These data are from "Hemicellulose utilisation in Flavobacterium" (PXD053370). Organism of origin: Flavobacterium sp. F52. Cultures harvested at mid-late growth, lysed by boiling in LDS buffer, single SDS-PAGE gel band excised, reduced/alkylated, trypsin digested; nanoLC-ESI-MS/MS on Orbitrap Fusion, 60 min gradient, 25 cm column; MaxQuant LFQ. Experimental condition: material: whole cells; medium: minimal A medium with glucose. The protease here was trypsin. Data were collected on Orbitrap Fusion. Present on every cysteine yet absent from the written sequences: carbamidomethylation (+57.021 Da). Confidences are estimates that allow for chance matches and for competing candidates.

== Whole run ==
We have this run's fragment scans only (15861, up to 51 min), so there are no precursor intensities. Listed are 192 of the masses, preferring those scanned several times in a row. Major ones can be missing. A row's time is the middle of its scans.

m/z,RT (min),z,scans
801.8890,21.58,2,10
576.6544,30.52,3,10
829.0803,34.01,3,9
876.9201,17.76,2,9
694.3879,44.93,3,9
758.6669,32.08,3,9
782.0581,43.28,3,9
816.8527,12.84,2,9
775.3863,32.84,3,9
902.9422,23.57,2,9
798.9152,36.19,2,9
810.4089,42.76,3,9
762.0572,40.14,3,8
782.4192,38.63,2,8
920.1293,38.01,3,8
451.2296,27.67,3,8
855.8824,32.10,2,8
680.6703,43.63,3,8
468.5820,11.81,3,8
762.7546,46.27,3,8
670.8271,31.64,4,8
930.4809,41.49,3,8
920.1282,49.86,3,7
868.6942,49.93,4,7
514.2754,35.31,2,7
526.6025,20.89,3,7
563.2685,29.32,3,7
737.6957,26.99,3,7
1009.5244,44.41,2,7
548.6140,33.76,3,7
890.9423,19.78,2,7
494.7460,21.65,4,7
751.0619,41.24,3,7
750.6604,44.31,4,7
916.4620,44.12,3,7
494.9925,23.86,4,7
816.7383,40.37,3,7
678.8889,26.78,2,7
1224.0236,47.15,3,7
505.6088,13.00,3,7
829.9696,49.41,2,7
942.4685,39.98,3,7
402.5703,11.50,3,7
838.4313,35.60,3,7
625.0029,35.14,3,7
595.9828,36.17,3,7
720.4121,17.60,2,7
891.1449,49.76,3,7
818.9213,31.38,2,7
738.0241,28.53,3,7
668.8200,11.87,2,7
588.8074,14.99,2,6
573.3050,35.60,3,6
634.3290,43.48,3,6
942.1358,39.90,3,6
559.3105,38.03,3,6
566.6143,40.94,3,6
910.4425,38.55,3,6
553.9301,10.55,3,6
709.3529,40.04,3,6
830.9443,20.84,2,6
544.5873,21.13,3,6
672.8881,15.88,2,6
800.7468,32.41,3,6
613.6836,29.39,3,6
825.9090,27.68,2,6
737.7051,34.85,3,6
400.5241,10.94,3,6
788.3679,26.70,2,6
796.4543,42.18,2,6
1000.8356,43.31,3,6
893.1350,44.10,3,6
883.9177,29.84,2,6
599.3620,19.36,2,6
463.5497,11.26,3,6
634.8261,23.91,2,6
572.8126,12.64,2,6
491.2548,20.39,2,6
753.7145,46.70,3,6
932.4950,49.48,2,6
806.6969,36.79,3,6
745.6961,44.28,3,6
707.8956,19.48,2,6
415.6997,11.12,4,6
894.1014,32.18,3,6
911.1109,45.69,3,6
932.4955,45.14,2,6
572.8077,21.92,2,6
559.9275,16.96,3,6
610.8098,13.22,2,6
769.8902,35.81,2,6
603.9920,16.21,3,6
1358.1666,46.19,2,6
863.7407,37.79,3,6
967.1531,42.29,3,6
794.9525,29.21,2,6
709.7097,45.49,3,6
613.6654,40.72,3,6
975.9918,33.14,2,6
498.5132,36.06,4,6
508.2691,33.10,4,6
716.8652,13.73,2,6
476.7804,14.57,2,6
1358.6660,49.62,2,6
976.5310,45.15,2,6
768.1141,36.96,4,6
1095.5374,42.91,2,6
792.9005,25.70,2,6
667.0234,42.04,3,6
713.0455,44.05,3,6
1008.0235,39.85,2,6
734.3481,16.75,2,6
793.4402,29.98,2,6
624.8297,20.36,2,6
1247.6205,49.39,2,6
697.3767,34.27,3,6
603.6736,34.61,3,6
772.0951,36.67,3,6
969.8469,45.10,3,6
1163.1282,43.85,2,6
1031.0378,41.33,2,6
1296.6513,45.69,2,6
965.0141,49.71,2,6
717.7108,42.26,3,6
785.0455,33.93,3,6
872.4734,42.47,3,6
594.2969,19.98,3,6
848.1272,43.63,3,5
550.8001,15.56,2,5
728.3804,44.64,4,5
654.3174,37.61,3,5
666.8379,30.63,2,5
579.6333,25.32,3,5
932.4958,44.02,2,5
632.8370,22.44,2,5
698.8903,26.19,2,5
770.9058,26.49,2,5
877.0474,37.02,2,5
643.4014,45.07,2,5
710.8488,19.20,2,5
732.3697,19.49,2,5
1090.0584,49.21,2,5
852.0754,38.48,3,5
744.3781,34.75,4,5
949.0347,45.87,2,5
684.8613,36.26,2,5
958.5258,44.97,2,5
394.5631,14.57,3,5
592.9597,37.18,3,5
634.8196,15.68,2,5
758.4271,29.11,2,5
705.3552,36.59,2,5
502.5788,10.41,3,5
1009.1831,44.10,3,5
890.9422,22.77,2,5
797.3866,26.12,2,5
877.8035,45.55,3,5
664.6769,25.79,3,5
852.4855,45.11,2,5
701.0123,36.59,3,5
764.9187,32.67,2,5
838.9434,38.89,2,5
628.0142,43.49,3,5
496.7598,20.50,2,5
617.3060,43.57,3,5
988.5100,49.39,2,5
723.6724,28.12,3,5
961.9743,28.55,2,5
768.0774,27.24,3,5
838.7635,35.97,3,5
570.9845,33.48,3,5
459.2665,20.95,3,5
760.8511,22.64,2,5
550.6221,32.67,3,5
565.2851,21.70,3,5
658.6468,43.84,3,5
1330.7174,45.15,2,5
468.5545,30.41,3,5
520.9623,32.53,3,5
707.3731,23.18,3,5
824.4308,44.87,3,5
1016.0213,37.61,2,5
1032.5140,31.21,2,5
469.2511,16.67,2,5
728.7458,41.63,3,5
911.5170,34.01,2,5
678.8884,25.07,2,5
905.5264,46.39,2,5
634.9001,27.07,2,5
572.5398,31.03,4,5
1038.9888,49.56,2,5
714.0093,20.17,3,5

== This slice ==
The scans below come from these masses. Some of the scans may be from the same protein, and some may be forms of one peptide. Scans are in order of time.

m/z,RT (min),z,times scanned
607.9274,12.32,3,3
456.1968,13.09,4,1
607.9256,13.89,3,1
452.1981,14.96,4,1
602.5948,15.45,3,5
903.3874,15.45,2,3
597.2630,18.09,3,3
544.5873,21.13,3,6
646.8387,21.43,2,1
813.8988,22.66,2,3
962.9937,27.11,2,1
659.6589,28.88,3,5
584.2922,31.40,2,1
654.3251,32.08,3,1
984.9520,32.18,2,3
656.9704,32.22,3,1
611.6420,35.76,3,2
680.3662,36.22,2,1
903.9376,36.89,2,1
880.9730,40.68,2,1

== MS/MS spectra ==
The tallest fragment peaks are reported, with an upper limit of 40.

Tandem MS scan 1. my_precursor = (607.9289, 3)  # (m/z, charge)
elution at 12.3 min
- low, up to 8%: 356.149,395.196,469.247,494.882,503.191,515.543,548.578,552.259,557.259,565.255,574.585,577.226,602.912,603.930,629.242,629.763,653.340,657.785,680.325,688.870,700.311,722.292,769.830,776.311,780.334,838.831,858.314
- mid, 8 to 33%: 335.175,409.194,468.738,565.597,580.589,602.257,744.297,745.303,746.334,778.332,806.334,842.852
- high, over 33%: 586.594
Proposed peptide: HELKGDHFM[+15.9949]M[+15.9949]NDGMK
Confidence in the match: 98%
Lower-ranked matches: nothing close
Assignments: y(3) (335.175), y(6)²⁺ (356.149), b(7)²⁺ (409.194), y(8)²⁺ (503.191), precursor-CH4SO³⁺ (586.594), precursor-NH3³⁺ (602.257), y(10)²⁺ (629.242), b(10)²⁺ (629.763), b(6) (680.325), b(12)²⁺ (744.297), y(13)-CH4SO²⁺ (746.334), y(13)-NH3²⁺ (769.830), y(13)²⁺ (778.332), y(14)²⁺ (842.852), y(7) (858.314)

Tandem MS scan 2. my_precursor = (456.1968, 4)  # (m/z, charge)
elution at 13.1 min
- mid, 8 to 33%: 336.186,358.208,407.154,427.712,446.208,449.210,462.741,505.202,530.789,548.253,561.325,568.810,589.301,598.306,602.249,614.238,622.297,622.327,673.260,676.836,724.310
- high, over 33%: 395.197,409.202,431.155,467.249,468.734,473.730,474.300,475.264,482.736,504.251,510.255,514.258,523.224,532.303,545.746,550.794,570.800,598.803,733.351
Proposed peptide: HELKGDHFMM[+15.9949]NDGM[+15.9949]K
Confidence in the match: 45%
Lower-ranked matches: HELKGDHFM[+15.9949]M[+15.9949]NDGMK 5%; HELKGDHFM[+15.9949]MNDGM[+15.9949]K 5%
The site of the modification is ambiguous.
Assignments (first sequence): b(7)²⁺ (409.202), b(8)-H2O²⁺ (473.730), b(8)²⁺ (482.736), b(9)²⁺ (548.253)

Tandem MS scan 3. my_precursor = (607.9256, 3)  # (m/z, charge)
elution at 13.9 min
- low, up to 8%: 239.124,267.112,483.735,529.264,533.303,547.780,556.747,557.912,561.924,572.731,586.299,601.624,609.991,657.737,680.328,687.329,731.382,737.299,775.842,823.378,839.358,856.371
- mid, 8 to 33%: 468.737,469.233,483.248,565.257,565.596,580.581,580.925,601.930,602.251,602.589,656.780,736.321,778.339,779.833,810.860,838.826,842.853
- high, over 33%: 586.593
Proposed peptide: HELKGDHFM[+15.9949]M[+15.9949]NDGMK
Confidence in the match: 45%
Lower-ranked matches: HELKGDHFM[+15.9949]MNDGM[+15.9949]K 20%; HELKGDHFMM[+15.9949]NDGM[+15.9949]K 20%
The site of the modification is ambiguous.
Assignments (first sequence): b(2) (267.112), precursor-CH4SO³⁺ (586.593), precursor-H2O³⁺ (601.930), precursor-NH3³⁺ (602.251), precursor-NH3³⁺+i (602.589), y(11)²⁺ (657.737), b(6) (680.328), y(13)²⁺ (778.339), y(14)²⁺ (842.853)

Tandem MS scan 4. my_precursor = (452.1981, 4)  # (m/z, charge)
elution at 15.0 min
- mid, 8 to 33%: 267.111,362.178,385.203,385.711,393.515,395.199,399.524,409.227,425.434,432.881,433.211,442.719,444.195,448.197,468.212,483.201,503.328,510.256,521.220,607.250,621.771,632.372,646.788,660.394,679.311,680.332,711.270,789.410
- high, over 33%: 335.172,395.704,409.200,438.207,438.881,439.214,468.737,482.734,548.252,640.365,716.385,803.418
Against scan 1, this peptide measures about 16.00 Da lighter. The peaks in common include scan 1's b(6), b(7)²⁺ and y(3). Moved by the same mass, divided by the ion's charge: scan 1's b(10)²⁺ to 621.771.
Proposed peptide: HELKGDHFMM[+15.9949]NDGMK
Confidence in the match: 98%
Lower-ranked matches: nothing close
Assignments: b(2) (267.111), y(3) (335.172), b(3)-H2O (362.178), b(7)²⁺ (409.200), int KGDH (438.207), b(8)²⁺ (482.734), b(9)²⁺ (548.252), b(10)²⁺ (621.771), b(6) (680.332), y(6) (711.270)

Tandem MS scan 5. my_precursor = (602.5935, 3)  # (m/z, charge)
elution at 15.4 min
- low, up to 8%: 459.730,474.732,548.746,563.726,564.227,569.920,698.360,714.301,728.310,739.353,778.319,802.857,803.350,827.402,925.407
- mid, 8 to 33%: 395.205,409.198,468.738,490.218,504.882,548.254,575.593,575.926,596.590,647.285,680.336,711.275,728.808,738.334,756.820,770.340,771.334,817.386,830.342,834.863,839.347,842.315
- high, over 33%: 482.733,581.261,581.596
The same neutral mass as scan 4, at another charge and at about the same time. A modification may sit on another residue here, which would move the fragments between the two sites. Shared peaks include scan 4's b(6), b(7)²⁺, b(8)²⁺, b(9)²⁺ and y(6).
Proposed peptide: HELKGDHFMMNDGM[+15.9949]K
Confidence in the match: 95%
Lower-ranked matches: nothing close
Assignments: b(7)²⁺ (409.198), b(8)²⁺ (482.733), b(9)²⁺ (548.254), y(9)²⁺ (563.726), y(9)²⁺+i (564.227), precursor-CH4SO³⁺ (581.261), precursor-CH4SO³⁺+i (581.596), precursor-H2O³⁺ (596.590), y(6)-CH4SO (647.285), b(6) (680.336), y(6) (711.275), b(12)²⁺ (728.310), b(13)²⁺ (756.820), y(13)²⁺ (770.340), y(7)-CH4SO (778.319), y(14)-CH4SO²⁺ (802.857), b(7) (817.386), b(14)²⁺ (830.342), y(14)²⁺ (834.863), y(7) (842.315)

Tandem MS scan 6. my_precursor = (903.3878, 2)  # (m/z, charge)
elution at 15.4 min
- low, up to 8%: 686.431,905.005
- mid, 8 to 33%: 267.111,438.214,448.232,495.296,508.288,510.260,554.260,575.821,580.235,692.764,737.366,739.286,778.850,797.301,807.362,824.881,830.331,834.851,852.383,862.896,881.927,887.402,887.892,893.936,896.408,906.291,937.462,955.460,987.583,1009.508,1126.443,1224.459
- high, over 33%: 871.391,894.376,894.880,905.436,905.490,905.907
Proposed peptide: HELKGDHFMMNDGM[+15.9949]K
Confidence in the match: 45%
Lower-ranked matches: HELKGDHFM[+15.9949]MNDGMK 35%; HELKGDHFMM[+15.9949]NDGMK 10%
The site of the modification is ambiguous.
Assignments (first sequence): b(2) (267.111), b(4) (508.288), y(5) (580.235), b(14)²⁺ (830.331), y(14)²⁺ (834.851), precursor-CH4SO²⁺ (871.391), precursor-H2O²⁺ (894.376), precursor-NH3²⁺ (894.880), y(9) (1126.443), y(10)-NH3 (1224.459)

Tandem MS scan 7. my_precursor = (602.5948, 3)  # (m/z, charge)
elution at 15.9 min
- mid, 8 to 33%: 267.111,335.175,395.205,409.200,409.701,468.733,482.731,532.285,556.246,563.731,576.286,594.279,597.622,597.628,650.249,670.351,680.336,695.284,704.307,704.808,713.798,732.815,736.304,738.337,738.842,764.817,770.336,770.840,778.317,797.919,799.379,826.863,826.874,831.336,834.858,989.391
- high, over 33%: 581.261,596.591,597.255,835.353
The same neutral mass as scan 4, in a different charge state. A modification may sit on another residue here, which would move the fragments between the two sites. The peaks in common include that scan's b(2), b(6), b(7)²⁺, b(8)²⁺ and y(3).
Proposed peptide: HELKGDHFM[+15.9949]MNDGMK
Confidence in the match: 98%
Lower-ranked matches: nothing close
Assignments: b(2) (267.111), y(3) (335.175), b(7)²⁺ (409.200), b(7)²⁺+i (409.701), b(8)²⁺ (482.731), b(9)²⁺ (556.246), y(9)²⁺ (563.731), precursor-CH4SO³⁺ (581.261), precursor-H2O³⁺ (596.591), b(6) (680.336), y(6) (695.284), y(12)²⁺ (713.798), b(12)²⁺ (736.304), y(13)-CH4SO²⁺ (738.337), y(13)-CH4SO²⁺+i (738.842), b(13)²⁺ (764.817), y(13)²⁺ (770.336), y(13)²⁺+i (770.840), y(7)-CH4SO (778.317), b(7)-H2O (799.379), y(14)²⁺ (834.858), y(14)²⁺+i (835.353), y(8) (989.391)

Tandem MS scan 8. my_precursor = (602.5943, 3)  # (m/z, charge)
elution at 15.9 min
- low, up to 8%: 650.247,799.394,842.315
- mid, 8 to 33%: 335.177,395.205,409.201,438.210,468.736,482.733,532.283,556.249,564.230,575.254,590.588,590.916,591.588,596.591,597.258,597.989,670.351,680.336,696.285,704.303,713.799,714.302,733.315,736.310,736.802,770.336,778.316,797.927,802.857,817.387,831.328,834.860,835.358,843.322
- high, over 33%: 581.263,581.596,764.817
The same precursor as scan 7 and at about the same time. Recurring here: scan 7's b(8)²⁺, b(9)²⁺, b(12)²⁺, b(13)²⁺, y(3), y(12)²⁺, y(13)²⁺ and y(14)²⁺.
Proposed peptide: HELKGDHFM[+15.9949]MNDGMK
Confidence in the match: 85%
Lower-ranked matches: HELKGDHFMM[+15.9949]NDGMK 15%
The site of the modification is ambiguous.
Assignments (first sequence): y(3) (335.177), b(7)²⁺ (409.201), int KGDH (438.210), b(8)²⁺ (482.733), b(9)²⁺ (556.249), precursor-CH4SO³⁺ (581.263), precursor-CH4SO³⁺+i (581.596), precursor-H2O³⁺ (596.591), b(6) (680.336), y(12)²⁺ (713.799), y(12)²⁺+i (714.302), b(12)²⁺ (736.310), b(13)²⁺ (764.817), y(13)²⁺ (770.336), y(7)-CH4SO (778.316), b(7)-H2O (799.394), y(14)-CH4SO²⁺ (802.857), b(7) (817.387), y(14)²⁺ (834.860), y(14)²⁺+i (835.358), y(7) (842.315)

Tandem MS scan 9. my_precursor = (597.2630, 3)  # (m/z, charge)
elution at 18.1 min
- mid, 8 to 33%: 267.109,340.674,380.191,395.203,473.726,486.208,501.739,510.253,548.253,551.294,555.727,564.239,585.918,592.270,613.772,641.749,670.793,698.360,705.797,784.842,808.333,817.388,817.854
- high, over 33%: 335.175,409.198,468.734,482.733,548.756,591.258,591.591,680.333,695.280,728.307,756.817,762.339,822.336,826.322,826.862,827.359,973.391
Relative to scan 5, this peptide measures about 15.99 Da lighter. Recurring here: that scan's b(6), b(7), b(7)²⁺, b(8)²⁺, b(9)²⁺, b(12)²⁺ and b(13)²⁺. Moved by the same mass, divided by the ion's charge: that scan's b(14)²⁺ to 822.336, y(6) to 695.280, y(7) to 826.322, y(9)²⁺ to 555.727, y(13)²⁺ to 762.339.
Proposed peptide: HELKGDHFMMNDGMK
Confidence in the match: 99%
Lower-ranked matches: nothing close
Assignments: b(2) (267.109), y(3) (335.175), b(3) (380.191), b(7)²⁺ (409.198), b(8)-H2O²⁺ (473.726), b(8)²⁺ (482.733), b(9)²⁺ (548.253), b(9)²⁺+i (548.756), y(9)²⁺ (555.727), y(5) (564.239), precursor-H2O³⁺ (591.258), precursor-NH3³⁺ (591.591), b(10)²⁺ (613.772), y(11)²⁺ (641.749), b(11)²⁺ (670.793), b(6) (680.333), y(6) (695.280), y(12)²⁺ (705.797), b(12)²⁺ (728.307), b(13)²⁺ (756.817), y(13)²⁺ (762.339), b(7) (817.388), y(14)-H2O²⁺ (817.854), b(14)²⁺ (822.336), y(7) (826.322), y(14)²⁺ (826.862), y(14)²⁺+i (827.359), y(8) (973.391)

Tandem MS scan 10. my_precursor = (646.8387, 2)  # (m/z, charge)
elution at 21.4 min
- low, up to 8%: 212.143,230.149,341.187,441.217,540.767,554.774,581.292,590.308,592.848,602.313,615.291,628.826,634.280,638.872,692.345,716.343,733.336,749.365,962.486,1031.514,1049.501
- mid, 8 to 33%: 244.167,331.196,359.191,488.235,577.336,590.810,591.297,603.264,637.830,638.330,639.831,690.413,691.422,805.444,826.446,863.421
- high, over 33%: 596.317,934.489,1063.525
Proposed peptide: TKEEDVFISPK
Confidence in the match: 99%
Lower-ranked matches: nothing close
Protein: Tetratricopeptide repeat protein (BB050_00209, A0AAC9CX47, Flavobacterium anhuiense)
Assignments: b(2)-H2O (212.143), b(2) (230.149), y(2) (244.167), y(3) (331.196), b(3)-H2O (341.187), b(3) (359.191), b(4) (488.235), y(10)²⁺ (596.317), b(5) (603.264), precursor-H2O²⁺ (637.830), precursor-NH3²⁺ (638.330), y(6) (690.413), y(7) (805.444), y(8) (934.489), b(8) (962.486), b(9)-H2O (1031.514), b(9) (1049.501), y(9) (1063.525)

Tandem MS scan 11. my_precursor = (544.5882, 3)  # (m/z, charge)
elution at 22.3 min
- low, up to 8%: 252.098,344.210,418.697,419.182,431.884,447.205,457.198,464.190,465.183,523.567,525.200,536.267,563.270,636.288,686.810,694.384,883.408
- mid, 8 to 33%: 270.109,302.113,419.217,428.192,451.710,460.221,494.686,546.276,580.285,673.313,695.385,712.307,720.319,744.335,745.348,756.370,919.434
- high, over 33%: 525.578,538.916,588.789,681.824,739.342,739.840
Proposed peptide: unassigned

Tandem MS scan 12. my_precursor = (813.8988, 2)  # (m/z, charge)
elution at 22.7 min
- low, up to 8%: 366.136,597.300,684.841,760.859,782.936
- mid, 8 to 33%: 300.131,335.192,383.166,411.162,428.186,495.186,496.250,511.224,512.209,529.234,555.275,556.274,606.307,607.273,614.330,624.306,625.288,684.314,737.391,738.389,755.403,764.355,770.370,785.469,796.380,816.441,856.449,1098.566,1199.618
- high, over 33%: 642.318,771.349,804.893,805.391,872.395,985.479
Proposed peptide: AGNGQTILTSEGYSTK
Confidence in the match: 99%
Lower-ranked matches: nothing close
Protein: a variant or close relative of DUF1508 domain containing protein (NU08_3396, A0A444VV93, Flavobacterium anhuiense)
Assignments: b(4) (300.131), y(3) (335.192), b(5)-NH3 (411.162), b(5) (428.186), b(6)-H2O (511.224), b(6)-NH3 (512.209), b(6) (529.234), y(5) (555.275), b(7)-H2O (624.306), b(7)-NH3 (625.288), b(7) (642.318), y(6) (684.314), b(8)-H2O (737.391), b(8) (755.403), y(7) (771.349), precursor-H2O²⁺ (804.893), precursor-NH3²⁺ (805.391), b(9) (856.449), y(8) (872.395), y(9) (985.479), y(10) (1098.566), y(11) (1199.618)

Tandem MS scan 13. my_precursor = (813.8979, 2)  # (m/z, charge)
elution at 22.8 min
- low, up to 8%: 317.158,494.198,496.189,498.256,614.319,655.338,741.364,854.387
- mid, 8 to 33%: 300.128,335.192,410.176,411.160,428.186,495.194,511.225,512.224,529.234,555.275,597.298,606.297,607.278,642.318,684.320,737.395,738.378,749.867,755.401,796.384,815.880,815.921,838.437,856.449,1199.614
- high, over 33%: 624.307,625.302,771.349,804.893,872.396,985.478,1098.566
Same precursor as scan 12 and at about the same time. The peaks in common include that scan's y(3), y(5), y(6), y(7), y(8), y(9), y(10) and y(11).
Proposed peptide: AGNGQTILTSEGYSTK
Confidence in the match: 99%
Lower-ranked matches: nothing close
Protein: a variant or close relative of DUF1508 domain containing protein (NU08_3396, A0A444VV93, Flavobacterium anhuiense)
Assignments: b(4) (300.128), y(3) (335.192), b(5)-H2O (410.176), b(5)-NH3 (411.160), b(5) (428.186), y(4) (498.256), b(6)-H2O (511.225), b(6) (529.234), y(5) (555.275), a(7) (614.319), b(7)-H2O (624.307), b(7) (642.318), y(12)-H2O²⁺ (655.338), y(6) (684.320), b(8)-H2O (737.395), b(8)-NH3 (738.378), y(14)-NH3²⁺ (741.364), y(14)²⁺ (749.867), b(8) (755.401), y(7) (771.349), precursor-H2O²⁺ (804.893), b(9)-H2O (838.437), y(8)-H2O (854.387), b(9) (856.449), y(8) (872.396), y(9) (985.478), y(10) (1098.566), y(11) (1199.614)

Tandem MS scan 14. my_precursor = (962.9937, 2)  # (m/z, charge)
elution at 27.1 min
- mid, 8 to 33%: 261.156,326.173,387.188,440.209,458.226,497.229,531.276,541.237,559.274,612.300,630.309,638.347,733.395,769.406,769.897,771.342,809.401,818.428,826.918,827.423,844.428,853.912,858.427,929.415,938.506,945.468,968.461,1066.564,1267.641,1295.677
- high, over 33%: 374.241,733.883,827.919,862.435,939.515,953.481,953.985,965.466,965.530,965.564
Proposed peptide: unassigned
Several fragments fit a peptide of similar m/z: SLADATANLEGNKTYLNK/2 at m/z 961.99, with y(2) (261.156), y(3) (374.241), b(4) (387.188), b(5) (458.226), b(6) (559.274), b(7) (630.309), y(5) (638.347)

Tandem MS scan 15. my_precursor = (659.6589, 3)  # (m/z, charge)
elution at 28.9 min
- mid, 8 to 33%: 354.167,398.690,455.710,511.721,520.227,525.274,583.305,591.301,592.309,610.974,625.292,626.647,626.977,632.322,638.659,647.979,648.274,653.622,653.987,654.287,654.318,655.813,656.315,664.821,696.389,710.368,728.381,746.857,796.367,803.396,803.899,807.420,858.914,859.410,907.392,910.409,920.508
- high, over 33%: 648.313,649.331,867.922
Proposed peptide: EIELKDPLENM[+15.9949]GAQM[+15.9949]VK
Confidence in the match: 99%
Lower-ranked matches: nothing close
Assignments: b(3)-H2O (354.167), y(7)²⁺ (398.690), y(8)²⁺ (455.710), y(9)-NH3²⁺ (511.721), y(9)²⁺ (520.227), b(9)-H2O²⁺ (525.274), b(10)²⁺ (591.301), y(5) (592.309), y(11)²⁺ (625.292), y(6) (649.331), precursor-NH3³⁺ (653.987), precursor-NH3³⁺+i (654.318), b(11)-H2O²⁺ (655.813), b(11)-NH3²⁺ (656.315), b(11)²⁺ (664.821), b(6)-H2O (710.368), b(6) (728.381), y(13)²⁺ (746.857), y(7) (796.367), y(14)²⁺ (803.396), y(14)²⁺+i (803.899), b(7)-H2O (807.420), y(15)-H2O²⁺ (858.914), y(15)-NH3²⁺ (859.410), y(15)²⁺ (867.922), y(8) (910.409), b(8)-H2O (920.508)

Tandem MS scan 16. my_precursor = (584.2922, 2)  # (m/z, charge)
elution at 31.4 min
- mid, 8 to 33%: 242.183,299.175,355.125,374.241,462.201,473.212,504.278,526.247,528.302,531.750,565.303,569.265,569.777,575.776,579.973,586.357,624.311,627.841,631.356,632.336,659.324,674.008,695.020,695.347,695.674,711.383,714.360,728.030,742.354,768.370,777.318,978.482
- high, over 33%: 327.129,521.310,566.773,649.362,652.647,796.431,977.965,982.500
Proposed peptide: ANGEFQFNLK
Confidence in the match: 99%
Lower-ranked matches: nothing close
Protein: DUF1508 domain containing protein (NU08_3396, A0A444VV93, Flavobacterium anhuiense)
Assignments: b(4)-NH3 (355.125), y(3) (374.241), int GEFQ (462.201), y(4)-NH3 (504.278), y(4) (521.310), precursor-NH3²⁺ (575.776), y(5)-NH3 (632.336), y(5) (649.362), b(7)-NH3 (777.318), y(6) (796.431), y(8) (982.500)

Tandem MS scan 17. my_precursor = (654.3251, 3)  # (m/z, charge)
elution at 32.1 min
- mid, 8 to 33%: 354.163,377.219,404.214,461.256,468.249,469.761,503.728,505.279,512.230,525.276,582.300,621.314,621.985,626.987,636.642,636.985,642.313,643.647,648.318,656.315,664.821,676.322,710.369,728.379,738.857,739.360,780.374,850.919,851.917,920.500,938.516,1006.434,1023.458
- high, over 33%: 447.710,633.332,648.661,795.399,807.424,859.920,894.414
Relative to scan 15, the neutral mass is about 16.00 Da lighter. The peaks in common include that scan's b(6) and b(11)²⁺. Moved by the same mass, divided by the ion's charge: scan 15's y(6) to 633.332, y(7) to 780.374, y(8) to 894.414, y(8)²⁺ to 447.710, y(9)²⁺ to 512.230.
Proposed peptide: EIELKDPLENM[+15.9949]GAQMVK
Confidence in the match: 99%
Lower-ranked matches: nothing close
Assignments: b(3)-H2O (354.163), y(3) (377.219), b(7)-H2O²⁺ (404.214), y(8)²⁺ (447.710), b(8)²⁺ (469.761), y(4) (505.279), y(9)²⁺ (512.230), b(9)-H2O²⁺ (525.276), b(10)-H2O²⁺ (582.300), y(6) (633.332), precursor-H2O³⁺ (648.318), b(11)-NH3²⁺ (656.315), b(11)²⁺ (664.821), b(6)-H2O (710.369), b(6) (728.379), y(13)²⁺ (738.857), y(13)²⁺+i (739.360), y(7) (780.374), y(14)²⁺ (795.399), b(7)-H2O (807.424), y(15)-H2O²⁺ (850.919), y(15)²⁺ (859.920), y(8) (894.414), b(8)-H2O (920.500), b(8) (938.516), y(9)-NH3 (1006.434), y(9) (1023.458)

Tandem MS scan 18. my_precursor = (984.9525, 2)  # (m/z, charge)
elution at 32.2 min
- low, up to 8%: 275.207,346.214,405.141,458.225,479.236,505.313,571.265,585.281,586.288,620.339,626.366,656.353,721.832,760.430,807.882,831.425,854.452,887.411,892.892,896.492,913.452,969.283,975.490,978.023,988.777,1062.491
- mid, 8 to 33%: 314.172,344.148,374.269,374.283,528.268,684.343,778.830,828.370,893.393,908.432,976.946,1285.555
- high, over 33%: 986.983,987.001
Proposed peptide: ALEVDGVFDDCQDMVKK
Confidence in the match: 99%
Lower-ranked matches: nothing close
Protein: Threonine synthase (SAMN02927916_1356, A0ABY0LHE4, Flavobacterium anhuiense)
Assignments: y(2) (275.207), b(3) (314.172), y(3) (374.283), y(4) (505.313), b(5) (528.268), b(6) (585.281), y(5) (620.339), b(7) (684.343), y(13)²⁺ (778.830), y(14)²⁺ (828.370), b(8) (831.425), y(15)²⁺ (892.892), y(15)²⁺+i (893.393), y(7) (908.432), y(10) (1285.555)

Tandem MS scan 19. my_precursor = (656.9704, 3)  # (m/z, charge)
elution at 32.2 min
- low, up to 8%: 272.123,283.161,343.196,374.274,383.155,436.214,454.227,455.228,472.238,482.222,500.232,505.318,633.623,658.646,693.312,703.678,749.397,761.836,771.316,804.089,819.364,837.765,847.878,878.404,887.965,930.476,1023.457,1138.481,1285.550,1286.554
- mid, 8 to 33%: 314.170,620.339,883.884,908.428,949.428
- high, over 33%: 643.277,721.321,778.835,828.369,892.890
Same neutral mass as scan 18, at another charge and at about the same time. Recurring here: scan 18's y(3), y(4), y(5), y(7), y(10), y(13)²⁺, y(14)²⁺ and y(15)²⁺.
Proposed peptide: ALEVDGVFDDCQDMVKK
Confidence in the match: 99%
Lower-ranked matches: nothing close
Protein: Threonine synthase (SAMN02927916_1356, A0ABY0LHE4, Flavobacterium anhuiense)
Assignments: int VDG (272.123), b(3) (314.170), y(3) (374.274), y(4) (505.318), y(5) (620.339), y(10)²⁺ (643.277), y(12)²⁺ (721.321), y(13)²⁺ (778.835), y(14)-H2O²⁺ (819.364), y(14)²⁺ (828.369), y(15)-H2O²⁺ (883.884), y(15)²⁺ (892.890), y(7) (908.428), y(16)²⁺ (949.428), y(8) (1023.457), y(9) (1138.481), y(10) (1285.550), y(10)+i (1286.554)

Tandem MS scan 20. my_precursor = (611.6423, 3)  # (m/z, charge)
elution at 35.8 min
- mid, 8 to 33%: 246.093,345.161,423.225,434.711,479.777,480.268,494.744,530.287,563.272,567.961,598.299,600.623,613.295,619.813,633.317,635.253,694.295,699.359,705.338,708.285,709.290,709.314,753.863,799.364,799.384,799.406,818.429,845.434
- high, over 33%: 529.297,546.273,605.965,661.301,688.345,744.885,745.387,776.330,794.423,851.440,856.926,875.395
Proposed peptide: MNVLHLHLVDDQGWR
Confidence in the match: 99%
Lower-ranked matches: nothing close
Assignments: b(2) (246.093), b(3) (345.161), b(7)²⁺ (423.225), y(8)²⁺ (494.744), b(9)²⁺ (529.297), y(4) (546.273), y(9)²⁺ (563.272), y(14)³⁺ (567.961), precursor-NH3³⁺ (605.965), y(10)²⁺ (619.813), y(5) (661.301), y(11)²⁺ (688.345), b(12)-H2O²⁺ (699.359), y(12)²⁺ (744.885), y(12)²⁺+i (745.387), y(6) (776.330), y(13)²⁺ (794.423), b(7) (845.434), y(14)²⁺ (851.440), y(7) (875.395)

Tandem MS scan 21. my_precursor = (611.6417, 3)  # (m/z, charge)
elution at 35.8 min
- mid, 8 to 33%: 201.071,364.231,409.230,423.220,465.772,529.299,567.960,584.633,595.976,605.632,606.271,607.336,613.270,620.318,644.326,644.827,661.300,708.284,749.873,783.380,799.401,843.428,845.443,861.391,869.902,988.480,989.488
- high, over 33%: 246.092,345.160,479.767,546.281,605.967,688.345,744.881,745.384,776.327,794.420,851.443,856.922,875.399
The same precursor as scan 20 and at about the same time. Recurring here: that scan's y(5), y(6), y(7), y(11)²⁺, y(12)²⁺, y(13)²⁺, y(14)²⁺ and y(14)³⁺.
Proposed peptide: MNVLHLHLVDDQGWR
Confidence in the match: 99%
Lower-ranked matches: nothing close
Assignments: b(2) (246.092), b(3) (345.160), int LHL (364.231), b(7)²⁺ (423.220), b(8)²⁺ (479.767), b(9)²⁺ (529.299), y(4) (546.281), y(14)³⁺ (567.960), precursor-H2O³⁺ (605.632), precursor-NH3³⁺ (605.967), b(11)²⁺ (644.326), y(5) (661.300), y(11)²⁺ (688.345), y(12)²⁺ (744.881), y(12)²⁺+i (745.384), y(6) (776.327), y(13)²⁺ (794.420), b(7) (845.443), y(14)²⁺ (851.443), y(7) (875.399), y(8) (988.480)

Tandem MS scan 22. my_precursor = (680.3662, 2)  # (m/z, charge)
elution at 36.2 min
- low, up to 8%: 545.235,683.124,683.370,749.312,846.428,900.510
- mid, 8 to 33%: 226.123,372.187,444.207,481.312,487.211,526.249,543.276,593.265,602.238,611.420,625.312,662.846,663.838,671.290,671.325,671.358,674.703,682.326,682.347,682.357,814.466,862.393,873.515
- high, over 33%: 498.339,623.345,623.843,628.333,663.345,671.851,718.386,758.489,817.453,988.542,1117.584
Proposed peptide: VTENVVPDFAIR
Confidence in the match: 90%
Lower-ranked matches: nothing close
Assignments: b(4) (444.207), b(5)-NH3 (526.249), b(5) (543.276), b(6)-NH3 (625.312), precursor-H2O²⁺ (671.358), precursor-NH3²⁺ (671.851), y(6) (718.386), y(7) (817.453)

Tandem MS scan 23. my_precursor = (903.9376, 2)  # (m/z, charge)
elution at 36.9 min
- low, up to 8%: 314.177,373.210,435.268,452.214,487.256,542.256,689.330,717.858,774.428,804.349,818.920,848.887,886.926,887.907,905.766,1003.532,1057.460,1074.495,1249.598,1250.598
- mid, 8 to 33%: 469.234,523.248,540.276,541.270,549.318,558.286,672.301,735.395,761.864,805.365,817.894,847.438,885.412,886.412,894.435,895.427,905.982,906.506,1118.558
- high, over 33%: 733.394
Proposed peptide: ATISNAMDVGNPSNFIR
Confidence in the match: 99%
Lower-ranked matches: nothing close
Protein: Threonine synthase (SAMN02927916_1356, A0ABY0LHE4, Flavobacterium anhuiense)
Assignments: b(4) (373.210), y(3) (435.268), b(5)-H2O (469.234), b(5) (487.256), b(6)-H2O (540.276), b(6)-NH3 (541.270), y(4) (549.318), b(6) (558.286), b(7)-NH3 (672.301), b(7) (689.330), y(6) (733.394), b(8) (804.349), y(15)²⁺ (817.894), y(7) (847.438), b(9)-H2O (885.412), b(9)-NH3 (886.412), precursor-NH3²⁺ (895.427), y(9) (1003.532), b(11)-NH3 (1057.460), b(11) (1074.495), y(10) (1118.558), y(11) (1249.598), y(11)+i (1250.598)

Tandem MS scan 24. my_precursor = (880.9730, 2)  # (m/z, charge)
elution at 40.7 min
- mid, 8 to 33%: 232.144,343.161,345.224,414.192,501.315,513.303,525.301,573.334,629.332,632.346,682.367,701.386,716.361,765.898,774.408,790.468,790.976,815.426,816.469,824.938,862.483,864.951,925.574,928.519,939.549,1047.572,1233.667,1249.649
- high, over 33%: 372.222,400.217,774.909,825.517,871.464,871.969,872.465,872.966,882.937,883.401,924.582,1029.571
Proposed peptide: not identified

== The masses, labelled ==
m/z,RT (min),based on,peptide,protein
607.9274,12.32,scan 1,HELKGDHFM[+15.9949]M[+15.9949]NDGMK,-
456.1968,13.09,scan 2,HELKGDHFMM[+15.9949]NDGM[+15.9949]K (only a guess),-
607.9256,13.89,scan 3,HELKGDHFM[+15.9949]M[+15.9949]NDGMK (site uncertain),-
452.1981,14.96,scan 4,HELKGDHFMM[+15.9949]NDGMK,-
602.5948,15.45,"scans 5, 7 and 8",HELKGDHFM[+15.9949]MNDGMK,-
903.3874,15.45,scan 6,HELKGDHFMMNDGM[+15.9949]K (site uncertain),-
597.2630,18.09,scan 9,HELKGDHFMMNDGMK,-
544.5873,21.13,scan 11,unknown,-
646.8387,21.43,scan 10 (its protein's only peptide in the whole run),TKEEDVFISPK,Tetratricopeptide repeat protein (A0AAC9CX47) (rests on one peptide)
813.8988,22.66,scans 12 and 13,AGNGQTILTSEGYSTK,a variant or close relative of DUF1508 domain containing protein (A0A444VV93)
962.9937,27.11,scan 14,unknown,-
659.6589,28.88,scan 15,EIELKDPLENM[+15.9949]GAQM[+15.9949]VK,-
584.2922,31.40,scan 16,ANGEFQFNLK,DUF1508 domain containing protein (A0A444VV93)
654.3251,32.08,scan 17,EIELKDPLENM[+15.9949]GAQMVK,-
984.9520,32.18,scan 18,ALEVDGVFDDCQDMVKK,Threonine synthase (A0ABY0LHE4)
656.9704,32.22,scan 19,ALEVDGVFDDCQDMVKK,Threonine synthase (A0ABY0LHE4)
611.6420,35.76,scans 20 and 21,MNVLHLHLVDDQGWR,-
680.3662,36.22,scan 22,VTENVVPDFAIR,-
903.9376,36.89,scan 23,ATISNAMDVGNPSNFIR,Threonine synthase (A0ABY0LHE4)
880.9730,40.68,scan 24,unknown,-

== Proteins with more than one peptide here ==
- Scans 12, 13 and 16: 2 peptides of DUF1508 domain containing protein (NU08_3396, A0A444VV93, Flavobacterium anhuiense) or of its close relatives.
- Scans 18, 19 and 23: 2 peptides of Threonine synthase (SAMN02927916_1356, A0ABY0LHE4, Flavobacterium anhuiense). These scans cover residues 182-198 and 296-312 of its 429 residues.